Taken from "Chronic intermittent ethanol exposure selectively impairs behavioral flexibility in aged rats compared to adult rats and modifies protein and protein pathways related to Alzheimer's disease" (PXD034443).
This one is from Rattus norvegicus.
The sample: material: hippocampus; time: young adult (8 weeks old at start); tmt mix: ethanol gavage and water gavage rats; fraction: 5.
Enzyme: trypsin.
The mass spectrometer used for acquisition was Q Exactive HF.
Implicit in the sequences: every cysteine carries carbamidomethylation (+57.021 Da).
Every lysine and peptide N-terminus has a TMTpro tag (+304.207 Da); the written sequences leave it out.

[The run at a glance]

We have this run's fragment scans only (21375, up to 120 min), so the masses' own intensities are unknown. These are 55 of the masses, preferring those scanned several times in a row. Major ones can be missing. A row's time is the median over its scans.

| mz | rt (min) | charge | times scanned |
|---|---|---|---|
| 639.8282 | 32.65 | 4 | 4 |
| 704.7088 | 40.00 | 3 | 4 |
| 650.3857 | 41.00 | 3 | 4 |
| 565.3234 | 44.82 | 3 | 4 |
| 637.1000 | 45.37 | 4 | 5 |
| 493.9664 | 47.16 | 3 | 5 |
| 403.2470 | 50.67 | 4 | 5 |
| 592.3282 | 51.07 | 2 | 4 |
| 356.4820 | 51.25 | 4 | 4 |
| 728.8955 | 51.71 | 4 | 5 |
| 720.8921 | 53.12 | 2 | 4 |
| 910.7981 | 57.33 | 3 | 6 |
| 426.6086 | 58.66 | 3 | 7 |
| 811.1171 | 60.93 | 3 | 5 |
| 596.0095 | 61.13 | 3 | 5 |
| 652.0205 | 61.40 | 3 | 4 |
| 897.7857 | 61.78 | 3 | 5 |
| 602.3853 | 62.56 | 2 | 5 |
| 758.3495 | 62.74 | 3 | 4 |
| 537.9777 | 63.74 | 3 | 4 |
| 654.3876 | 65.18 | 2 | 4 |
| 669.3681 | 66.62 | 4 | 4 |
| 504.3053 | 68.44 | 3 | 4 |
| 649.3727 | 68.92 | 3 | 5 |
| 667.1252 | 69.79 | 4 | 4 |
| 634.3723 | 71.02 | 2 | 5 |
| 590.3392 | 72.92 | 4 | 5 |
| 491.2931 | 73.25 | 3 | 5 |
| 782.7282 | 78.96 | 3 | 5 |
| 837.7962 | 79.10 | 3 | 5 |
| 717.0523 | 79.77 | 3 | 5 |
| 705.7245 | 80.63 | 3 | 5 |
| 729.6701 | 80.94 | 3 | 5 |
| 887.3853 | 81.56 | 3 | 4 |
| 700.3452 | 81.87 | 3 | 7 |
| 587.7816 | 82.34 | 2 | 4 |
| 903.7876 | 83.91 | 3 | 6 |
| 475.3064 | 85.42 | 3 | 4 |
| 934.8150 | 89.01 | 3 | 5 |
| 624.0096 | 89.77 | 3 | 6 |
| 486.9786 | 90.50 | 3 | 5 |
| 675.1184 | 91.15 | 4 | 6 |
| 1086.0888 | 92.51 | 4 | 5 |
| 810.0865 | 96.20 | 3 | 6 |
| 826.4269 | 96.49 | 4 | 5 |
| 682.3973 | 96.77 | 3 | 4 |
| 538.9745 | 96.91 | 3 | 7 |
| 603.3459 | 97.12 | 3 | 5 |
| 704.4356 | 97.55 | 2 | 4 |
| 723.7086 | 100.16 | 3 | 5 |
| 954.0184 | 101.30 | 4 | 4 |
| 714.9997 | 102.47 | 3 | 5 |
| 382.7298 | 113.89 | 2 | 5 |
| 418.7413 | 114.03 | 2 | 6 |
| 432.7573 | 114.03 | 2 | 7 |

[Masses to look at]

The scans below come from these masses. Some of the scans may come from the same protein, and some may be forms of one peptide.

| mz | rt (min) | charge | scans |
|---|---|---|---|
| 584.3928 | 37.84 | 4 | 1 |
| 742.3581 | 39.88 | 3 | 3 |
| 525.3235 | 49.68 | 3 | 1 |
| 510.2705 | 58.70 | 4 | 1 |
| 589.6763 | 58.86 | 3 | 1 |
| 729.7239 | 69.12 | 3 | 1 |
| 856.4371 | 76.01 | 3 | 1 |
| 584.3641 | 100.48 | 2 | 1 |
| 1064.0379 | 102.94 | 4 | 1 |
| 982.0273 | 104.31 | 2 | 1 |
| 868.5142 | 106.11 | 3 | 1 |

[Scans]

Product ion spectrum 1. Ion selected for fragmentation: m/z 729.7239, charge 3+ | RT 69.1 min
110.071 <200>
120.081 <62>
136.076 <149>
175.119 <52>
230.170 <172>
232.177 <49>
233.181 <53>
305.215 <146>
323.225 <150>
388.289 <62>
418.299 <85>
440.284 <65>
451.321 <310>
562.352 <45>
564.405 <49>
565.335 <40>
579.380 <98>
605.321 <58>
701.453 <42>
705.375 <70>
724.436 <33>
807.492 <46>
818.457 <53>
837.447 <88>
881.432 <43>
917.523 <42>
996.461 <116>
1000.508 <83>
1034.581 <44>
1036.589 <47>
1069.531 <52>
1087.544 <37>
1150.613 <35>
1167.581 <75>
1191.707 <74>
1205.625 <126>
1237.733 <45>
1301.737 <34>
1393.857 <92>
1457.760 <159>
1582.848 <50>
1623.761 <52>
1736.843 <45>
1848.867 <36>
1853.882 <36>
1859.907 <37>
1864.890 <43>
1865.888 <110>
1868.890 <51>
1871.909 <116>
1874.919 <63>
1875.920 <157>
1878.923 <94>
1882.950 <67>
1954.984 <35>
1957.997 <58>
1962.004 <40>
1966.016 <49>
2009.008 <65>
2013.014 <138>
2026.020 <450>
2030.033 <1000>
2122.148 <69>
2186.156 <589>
Potential peptides: {"LM(ox)SQGYSYQDIQK isolated at M+2": "very high, 99%"}
Fragment assignments:
136.076 → imm. Y
305.215 → cleaved tag
418.299 → b1+
451.321 → y1+
562.352 → y2-NH3+
565.335 → b2+
579.380 → y2+
807.492 → y4+
837.447 → b5+
1000.508 → b6+
1069.531 → b7-H2O+
1087.544 → b7+

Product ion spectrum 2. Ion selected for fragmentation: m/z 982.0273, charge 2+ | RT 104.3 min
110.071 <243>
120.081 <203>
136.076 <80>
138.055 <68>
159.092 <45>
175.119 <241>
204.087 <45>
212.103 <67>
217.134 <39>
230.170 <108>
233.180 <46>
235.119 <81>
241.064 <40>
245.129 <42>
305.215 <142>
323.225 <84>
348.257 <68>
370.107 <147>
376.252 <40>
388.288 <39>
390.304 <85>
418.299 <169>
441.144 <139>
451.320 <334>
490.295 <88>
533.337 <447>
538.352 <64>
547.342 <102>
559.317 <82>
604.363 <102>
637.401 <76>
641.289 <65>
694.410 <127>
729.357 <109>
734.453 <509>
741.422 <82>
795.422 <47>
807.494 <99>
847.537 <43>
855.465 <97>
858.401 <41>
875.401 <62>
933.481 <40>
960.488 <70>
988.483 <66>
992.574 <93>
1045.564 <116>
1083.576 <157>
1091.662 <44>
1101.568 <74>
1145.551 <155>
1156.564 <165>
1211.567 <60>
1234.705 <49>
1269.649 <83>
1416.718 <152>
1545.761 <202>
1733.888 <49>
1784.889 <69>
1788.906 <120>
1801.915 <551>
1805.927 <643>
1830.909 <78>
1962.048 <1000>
Potential peptides: {"IEFIGQIELYYDR": "very high, 99%"}
Fragment assignments:
120.081 → imm. F
136.076 → imm. Y
175.119 → y1+
305.215 → cleaved tag
390.304 → a1+
418.299 → b1+
547.342 → b2+
694.410 → b3+
729.357 → y5+
807.494 → b4+
858.401 → y6+
992.574 → b6+
1156.564 → y9+
1234.705 → b8+
1269.649 → y10+
1416.718 → y11+
1545.761 → y12+

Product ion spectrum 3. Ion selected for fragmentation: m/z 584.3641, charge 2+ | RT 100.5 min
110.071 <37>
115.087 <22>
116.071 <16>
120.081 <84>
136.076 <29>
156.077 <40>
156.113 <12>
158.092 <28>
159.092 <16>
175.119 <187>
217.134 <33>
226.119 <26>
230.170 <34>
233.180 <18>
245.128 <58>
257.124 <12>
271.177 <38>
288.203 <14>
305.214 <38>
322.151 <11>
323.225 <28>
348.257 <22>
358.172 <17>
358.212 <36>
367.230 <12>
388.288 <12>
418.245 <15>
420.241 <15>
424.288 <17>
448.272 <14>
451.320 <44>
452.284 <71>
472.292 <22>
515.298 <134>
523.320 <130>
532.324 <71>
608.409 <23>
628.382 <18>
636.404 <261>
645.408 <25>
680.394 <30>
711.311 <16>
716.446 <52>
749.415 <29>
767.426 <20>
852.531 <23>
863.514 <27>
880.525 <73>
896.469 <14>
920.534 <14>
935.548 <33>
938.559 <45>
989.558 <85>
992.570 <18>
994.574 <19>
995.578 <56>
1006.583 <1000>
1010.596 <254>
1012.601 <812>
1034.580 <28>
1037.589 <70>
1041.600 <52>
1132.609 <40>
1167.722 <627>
Potential peptides: {"FALPFLR": "very high, 99%"}
Fragment assignments:
120.081 → imm. F
158.092 → y1-NH3+
175.119 → y1+
271.177 → y2-NH3+
288.203 → y2+
305.214 → cleaved tag
358.212 → LPF internal
418.245 → y3-NH3+
424.288 → a1+
452.284 → b1+
515.298 → y4-NH3+
523.320 → b2+
532.324 → y4+
608.409 → a3+
628.382 → y5-NH3+
636.404 → b3+
645.408 → y5+
716.446 → y6+
852.531 → a5+
880.525 → b5+
1167.722 → p+

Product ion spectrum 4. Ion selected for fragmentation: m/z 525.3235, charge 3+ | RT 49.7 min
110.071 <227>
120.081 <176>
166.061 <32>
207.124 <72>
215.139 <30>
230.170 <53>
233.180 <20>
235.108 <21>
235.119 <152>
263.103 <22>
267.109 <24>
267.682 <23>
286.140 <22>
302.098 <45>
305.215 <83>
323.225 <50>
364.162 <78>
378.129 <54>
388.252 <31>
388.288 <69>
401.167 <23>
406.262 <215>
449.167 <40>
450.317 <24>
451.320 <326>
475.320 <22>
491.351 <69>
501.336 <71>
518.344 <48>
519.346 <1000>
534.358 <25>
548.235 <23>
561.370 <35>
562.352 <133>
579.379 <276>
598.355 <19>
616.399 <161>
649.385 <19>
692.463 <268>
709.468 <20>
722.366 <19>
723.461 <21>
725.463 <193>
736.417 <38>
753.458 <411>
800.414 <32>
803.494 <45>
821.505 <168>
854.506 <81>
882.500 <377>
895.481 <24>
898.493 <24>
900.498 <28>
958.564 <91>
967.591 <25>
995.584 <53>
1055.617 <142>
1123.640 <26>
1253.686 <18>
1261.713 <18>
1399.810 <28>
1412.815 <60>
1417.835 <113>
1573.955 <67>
Potential peptides: {"TIPHEIQK": "very high, 99%"}
Fragment assignments:
110.071 → imm. H
207.124 → PH-CO internal
235.119 → PH internal
267.109 → HE internal
305.215 → cleaved tag
364.162 → PHE internal
406.262 → b1+
451.320 → y1+
491.351 → a2+
501.336 → b2-H2O+
519.346 → b2+
561.370 → y2-H2O+
562.352 → y2-NH3+
579.379 → y2+
616.399 → b3+
692.463 → y3+
725.463 → a4+
753.458 → b4+
803.494 → y4-H2O+
821.505 → y4+
854.506 → a5+
882.500 → b5+
958.564 → y5+
967.591 → a6+
995.584 → b6+
1055.617 → y6+
1123.640 → b7+
1573.955 → p+

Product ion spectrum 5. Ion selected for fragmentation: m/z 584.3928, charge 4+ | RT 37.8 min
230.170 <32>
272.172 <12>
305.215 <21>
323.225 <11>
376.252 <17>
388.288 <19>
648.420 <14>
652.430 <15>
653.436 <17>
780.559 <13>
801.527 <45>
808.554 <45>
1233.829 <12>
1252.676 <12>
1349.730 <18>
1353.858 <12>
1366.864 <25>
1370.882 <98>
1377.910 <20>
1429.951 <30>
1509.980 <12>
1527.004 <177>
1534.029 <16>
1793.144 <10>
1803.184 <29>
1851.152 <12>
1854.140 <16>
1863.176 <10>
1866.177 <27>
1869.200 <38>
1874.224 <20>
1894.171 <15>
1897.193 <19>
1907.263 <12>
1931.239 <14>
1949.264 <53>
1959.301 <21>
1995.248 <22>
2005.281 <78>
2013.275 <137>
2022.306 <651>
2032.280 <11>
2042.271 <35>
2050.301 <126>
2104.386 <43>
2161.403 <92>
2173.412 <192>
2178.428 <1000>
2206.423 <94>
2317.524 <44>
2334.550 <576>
Potential peptides: {"AKPPVKPKPR": "high, 90%"}
Fragment assignments:
272.172 → y2+
305.215 → cleaved tag
376.252 → b1+
780.559 → a2+
801.527 → y4+
808.554 → b2+
1233.829 → y5+
1429.951 → y7+
1509.980 → y8-NH3+
1527.004 → y8+
1534.029 → b6+
1959.301 → y9+
2334.550 → p+

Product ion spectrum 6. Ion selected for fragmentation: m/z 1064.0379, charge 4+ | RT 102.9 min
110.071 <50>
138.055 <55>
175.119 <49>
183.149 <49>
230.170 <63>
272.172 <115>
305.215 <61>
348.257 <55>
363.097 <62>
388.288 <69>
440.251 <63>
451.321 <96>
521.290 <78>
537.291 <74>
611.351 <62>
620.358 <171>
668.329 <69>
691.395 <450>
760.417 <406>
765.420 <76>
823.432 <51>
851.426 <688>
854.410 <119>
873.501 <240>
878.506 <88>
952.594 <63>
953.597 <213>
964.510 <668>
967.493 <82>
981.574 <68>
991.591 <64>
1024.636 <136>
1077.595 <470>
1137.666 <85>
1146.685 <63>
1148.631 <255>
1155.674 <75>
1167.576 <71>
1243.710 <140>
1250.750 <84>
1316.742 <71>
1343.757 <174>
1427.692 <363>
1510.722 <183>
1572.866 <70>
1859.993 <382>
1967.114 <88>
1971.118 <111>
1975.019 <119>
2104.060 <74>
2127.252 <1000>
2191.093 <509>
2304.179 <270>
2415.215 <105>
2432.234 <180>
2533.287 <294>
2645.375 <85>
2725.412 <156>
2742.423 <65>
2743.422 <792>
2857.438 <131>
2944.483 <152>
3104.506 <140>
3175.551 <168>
Potential peptides: {"SEVACLLACSDPLTQISEDKPYAELWMGAHPR": "very high, 99%"}
Fragment assignments:
110.071 → imm. H
175.119 → y1+
272.172 → y2+
305.215 → cleaved tag
363.097 → CSD internal
440.251 → PLTQ internal
521.290 → b2+
537.291 → y5+
620.358 → b3+
668.329 → y6+
691.395 → b4+
823.432 → a5+
851.426 → b5+
854.410 → y7+
964.510 → b6+
967.493 → y8+
1077.595 → b7+
1148.631 → b8+
1167.576 → y10+
1427.692 → y12+
1510.722 → b11+
1859.993 → y13+
1975.019 → y14+
2104.060 → y15+
2191.093 → y16+
2304.179 → y17+
2415.215 → y18-NH3+
2432.234 → y18+
2533.287 → y19+
2725.412 → y21-H2O+
2743.422 → y21+

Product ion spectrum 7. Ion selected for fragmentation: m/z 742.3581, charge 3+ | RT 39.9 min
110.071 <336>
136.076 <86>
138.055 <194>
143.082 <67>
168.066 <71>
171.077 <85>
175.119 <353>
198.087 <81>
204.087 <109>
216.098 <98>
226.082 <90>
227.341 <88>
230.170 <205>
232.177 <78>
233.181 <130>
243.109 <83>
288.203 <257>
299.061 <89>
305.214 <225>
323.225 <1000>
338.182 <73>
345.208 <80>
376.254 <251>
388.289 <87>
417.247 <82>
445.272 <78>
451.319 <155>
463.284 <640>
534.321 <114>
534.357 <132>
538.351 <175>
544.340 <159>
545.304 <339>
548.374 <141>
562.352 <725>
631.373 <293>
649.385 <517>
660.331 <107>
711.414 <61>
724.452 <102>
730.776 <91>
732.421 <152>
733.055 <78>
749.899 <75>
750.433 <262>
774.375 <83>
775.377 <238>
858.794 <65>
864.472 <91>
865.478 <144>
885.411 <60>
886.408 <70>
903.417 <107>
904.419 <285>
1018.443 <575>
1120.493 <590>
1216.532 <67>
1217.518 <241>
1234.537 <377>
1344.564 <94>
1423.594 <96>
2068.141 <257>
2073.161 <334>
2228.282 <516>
Potential peptides: {"ASVSTNQNTDENDQELR": "very high, 99%"}
Fragment assignments:
175.119 → y1+
198.087 → TN-H2O internal
216.098 → TN internal
243.109 → NQ internal
288.203 → y2+
305.214 → cleaved tag
376.254 → b1+
417.247 → y3+
445.272 → b2-H2O+
463.284 → b2+
534.357 → a3+
544.340 → b3-H2O+
545.304 → y4+
562.352 → b3+
631.373 → b4-H2O+
649.385 → b4+
660.331 → y5+
732.421 → b5-H2O+
750.433 → b5+
774.375 → y6+
864.472 → b6+
885.411 → y7-H2O+
903.417 → y7+
1018.443 → y8+
1344.564 → y11-NH3+

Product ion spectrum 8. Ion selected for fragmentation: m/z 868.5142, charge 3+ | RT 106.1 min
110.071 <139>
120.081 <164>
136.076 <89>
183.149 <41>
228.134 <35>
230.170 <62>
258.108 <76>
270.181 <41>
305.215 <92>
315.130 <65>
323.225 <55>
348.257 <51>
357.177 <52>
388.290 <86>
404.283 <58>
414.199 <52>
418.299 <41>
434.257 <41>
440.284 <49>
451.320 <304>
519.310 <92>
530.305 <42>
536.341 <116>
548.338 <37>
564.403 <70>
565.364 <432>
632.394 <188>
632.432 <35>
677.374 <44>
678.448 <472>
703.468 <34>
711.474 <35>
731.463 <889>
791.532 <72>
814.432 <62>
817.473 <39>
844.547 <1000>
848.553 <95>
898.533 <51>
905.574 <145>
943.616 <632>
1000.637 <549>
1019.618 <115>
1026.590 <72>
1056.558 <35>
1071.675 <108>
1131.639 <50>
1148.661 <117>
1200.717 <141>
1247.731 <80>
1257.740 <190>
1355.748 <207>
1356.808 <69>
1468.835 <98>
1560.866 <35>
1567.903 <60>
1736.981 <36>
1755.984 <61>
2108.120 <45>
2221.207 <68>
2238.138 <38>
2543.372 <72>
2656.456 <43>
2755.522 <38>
Potential peptides: {"VDLVIVGAEGVVENGGIINK": "very high, 99%"}
Fragment assignments:
228.134 → IN internal
258.108 → GAE internal
270.181 → IVG internal
305.215 → cleaved tag
315.130 → GAEG internal
357.177 → VGAE internal
404.283 → b1+
451.320 → y1+
519.310 → b2+
548.338 → y2-NH3+
565.364 → y2+
632.394 → b3+
678.448 → y3+
703.468 → a4+
731.463 → b4+
791.532 → y4+
844.547 → b5+
848.553 → y5+
905.574 → y6+
943.616 → b6+
1000.637 → b7+
1019.618 → y7+
1071.675 → b8+
1131.639 → y8-NH3+
1148.661 → y8+
1200.717 → b9+
1247.731 → y9+
1257.740 → b10+
1356.808 → b11+
1755.984 → b15+

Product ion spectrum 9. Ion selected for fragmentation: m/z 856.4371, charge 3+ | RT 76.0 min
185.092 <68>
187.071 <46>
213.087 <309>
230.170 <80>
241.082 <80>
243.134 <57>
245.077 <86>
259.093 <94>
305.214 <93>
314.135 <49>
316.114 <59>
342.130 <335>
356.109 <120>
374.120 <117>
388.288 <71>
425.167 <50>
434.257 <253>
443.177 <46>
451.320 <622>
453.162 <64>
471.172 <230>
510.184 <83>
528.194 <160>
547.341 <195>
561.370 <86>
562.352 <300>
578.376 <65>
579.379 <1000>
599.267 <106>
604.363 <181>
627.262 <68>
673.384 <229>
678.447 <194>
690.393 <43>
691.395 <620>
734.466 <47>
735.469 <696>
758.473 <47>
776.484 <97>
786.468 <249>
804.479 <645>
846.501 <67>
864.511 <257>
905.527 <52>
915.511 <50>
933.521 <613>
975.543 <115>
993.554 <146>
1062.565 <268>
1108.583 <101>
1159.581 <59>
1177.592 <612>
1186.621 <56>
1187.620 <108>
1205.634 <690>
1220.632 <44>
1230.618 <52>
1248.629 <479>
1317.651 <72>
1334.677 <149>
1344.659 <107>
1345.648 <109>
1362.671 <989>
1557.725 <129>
Potential peptides: {"ELGSLEEDANPDEEGVQK": "very high, 99%"}
Fragment assignments:
185.092 → PD-CO internal
187.071 → DA internal
213.087 → PD internal
241.082 → EE-H2O internal
243.134 → LE internal
245.077 → ED internal
259.093 → EE internal
305.214 → cleaved tag
316.114 → EDA internal
342.130 → PDE internal
356.109 → EED-H2O internal
374.120 → EED internal
434.257 → b1+
451.320 → y1+
471.172 → PDEE internal
528.194 → PDEEG internal
547.341 → b2+
561.370 → y2-H2O+
562.352 → y2-NH3+
579.379 → y2+
604.363 → b3+
627.262 → PDEEGV internal
673.384 → b4-H2O+
678.447 → y3+
691.395 → b4+
735.469 → y4+
776.484 → a5+
786.468 → b5-H2O+
804.479 → b5+
846.501 → y5-H2O+
864.511 → y5+
905.527 → a6+
915.511 → b6-H2O+
933.521 → b6+
975.543 → y6-H2O+
993.554 → y6+
1062.565 → b7+
1108.583 → y7+
1159.581 → b8-H2O+
1177.592 → b8+
1187.620 → y8-H2O+
1205.634 → y8+
1220.632 → a9+
1230.618 → b9-H2O+
1248.629 → b9+
1334.677 → a10+
1344.659 → b10-H2O+
1345.648 → b10-NH3+
1362.671 → b10+
1557.725 → b12-NH3+

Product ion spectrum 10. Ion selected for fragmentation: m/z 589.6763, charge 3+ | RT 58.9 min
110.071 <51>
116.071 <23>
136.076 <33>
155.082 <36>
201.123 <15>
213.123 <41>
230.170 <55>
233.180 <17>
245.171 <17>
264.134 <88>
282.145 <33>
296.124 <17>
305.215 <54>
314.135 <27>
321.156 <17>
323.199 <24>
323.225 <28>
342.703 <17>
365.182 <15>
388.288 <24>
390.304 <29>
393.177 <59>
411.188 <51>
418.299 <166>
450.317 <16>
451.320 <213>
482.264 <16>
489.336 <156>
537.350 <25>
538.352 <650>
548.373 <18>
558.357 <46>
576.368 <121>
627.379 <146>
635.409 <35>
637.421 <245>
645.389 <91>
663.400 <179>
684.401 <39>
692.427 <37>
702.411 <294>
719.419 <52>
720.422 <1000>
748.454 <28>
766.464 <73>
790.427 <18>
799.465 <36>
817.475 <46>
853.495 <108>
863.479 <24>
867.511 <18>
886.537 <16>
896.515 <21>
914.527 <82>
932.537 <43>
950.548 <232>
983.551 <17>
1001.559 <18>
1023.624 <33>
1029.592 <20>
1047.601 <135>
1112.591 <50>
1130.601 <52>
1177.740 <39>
Potential peptides: {"LASSGPPSEVSK": "very high, 99%"}
Fragment assignments:
155.082 → GP internal
264.134 → PPS-H2O internal
282.145 → PPS internal
296.124 → PSE-H2O internal
305.215 → cleaved tag
314.135 → PSE internal
390.304 → a1+
411.188 → PPSE internal
418.299 → b1+
451.320 → y1+
489.336 → b2+
538.352 → y2+
548.373 → a3+
558.357 → b3-H2O+
576.368 → b3+
635.409 → a4+
637.421 → y3+
645.389 → b4-H2O+
663.400 → b4+
692.427 → a5+
702.411 → b5-H2O+
720.422 → b5+
748.454 → y4-H2O+
766.464 → y4+
799.465 → b6-H2O+
817.475 → b6+
853.495 → y5+
886.537 → a7+
896.515 → b7-H2O+
914.527 → b7+
932.537 → y6-H2O+
950.548 → y6+
983.551 → b8-H2O+
1001.559 → b8+
1029.592 → y7-H2O+
1047.601 → y7+
1112.591 → b9-H2O+
1130.601 → b9+

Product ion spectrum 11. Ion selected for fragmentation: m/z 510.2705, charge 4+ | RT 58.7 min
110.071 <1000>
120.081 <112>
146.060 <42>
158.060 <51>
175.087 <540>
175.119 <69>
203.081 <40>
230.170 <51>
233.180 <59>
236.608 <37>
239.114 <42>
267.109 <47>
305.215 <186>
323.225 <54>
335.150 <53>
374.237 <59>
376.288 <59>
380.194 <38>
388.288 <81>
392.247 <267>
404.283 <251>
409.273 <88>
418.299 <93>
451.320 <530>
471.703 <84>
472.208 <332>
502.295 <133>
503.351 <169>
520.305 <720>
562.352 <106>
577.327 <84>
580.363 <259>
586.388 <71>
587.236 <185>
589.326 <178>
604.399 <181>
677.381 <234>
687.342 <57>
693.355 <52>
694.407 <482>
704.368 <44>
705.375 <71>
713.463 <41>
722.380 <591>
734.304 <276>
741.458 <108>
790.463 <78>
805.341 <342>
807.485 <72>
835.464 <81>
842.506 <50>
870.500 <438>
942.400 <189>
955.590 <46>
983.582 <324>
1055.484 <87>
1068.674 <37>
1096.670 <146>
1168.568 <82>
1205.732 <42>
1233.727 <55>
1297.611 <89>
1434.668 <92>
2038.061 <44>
Potential peptides: {"VVTHELIHAFDHCR": "very high, 99%"}
Fragment assignments:
110.071 → imm. H
120.081 → imm. F
175.119 → y1+
236.608 → y3++
239.114 → TH internal
267.109 → HE internal
305.215 → cleaved tag
335.150 → y2+
376.288 → a1+
380.194 → HEL internal
404.283 → b1+
471.703 → y7++
472.208 → y3+
503.351 → b2+
586.388 → b3-H2O+
587.236 → y4+
604.399 → b3+
713.463 → a4+
734.304 → y5+
741.458 → b4+
805.341 → y6+
842.506 → a5+
870.500 → b5+
942.400 → y7+
955.590 → a6+
983.582 → b6+
1055.484 → y8+
1068.674 → a7+
1096.670 → b7+
1168.568 → y9+
1205.732 → a8+
1233.727 → b8+
1297.611 → y10+
1434.668 → y11+
2038.061 → p+

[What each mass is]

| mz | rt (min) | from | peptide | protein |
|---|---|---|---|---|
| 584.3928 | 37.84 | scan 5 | AKPPVKPKPR | Tnks1bp1 |
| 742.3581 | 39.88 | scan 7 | ASVSTNQNTDENDQELR | Tnks1bp1 |
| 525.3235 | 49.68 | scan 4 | TIPHEIQK | Prpsap2 |
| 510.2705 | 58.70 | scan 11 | VVTHELIHAFDHCR | Atp23 |
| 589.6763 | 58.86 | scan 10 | LASSGPPSEVSK | Tnks1bp1 |
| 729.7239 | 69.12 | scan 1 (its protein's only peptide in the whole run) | LM(ox)SQGYSYQDIQK isolated at M+2 | Cbl (rests on one peptide) |
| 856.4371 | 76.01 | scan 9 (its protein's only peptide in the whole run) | ELGSLEEDANPDEEGVQK | Cnpy3 (rests on one peptide) |
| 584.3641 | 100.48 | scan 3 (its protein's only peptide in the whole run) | FALPFLR | B4galnt1 (rests on one peptide) |
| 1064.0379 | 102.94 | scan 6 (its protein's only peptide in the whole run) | SEVACLLACSDPLTQISEDKPYAELWMGAHPR | Mpi (rests on one peptide) |
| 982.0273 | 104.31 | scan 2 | IEFIGQIELYYDR | Vps26b |
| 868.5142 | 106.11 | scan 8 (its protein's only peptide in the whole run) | VDLVIVGAEGVVENGGIINK | Eif2b1 (rests on one peptide) |

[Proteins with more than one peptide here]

- Scans 5, 7 and 10: 3 peptides of Tankyrase 1 binding protein 1 (Tnks1bp1, D3ZF26). These scans cover residues 36-45, 252-263 and 882-898 of its 1705 residues.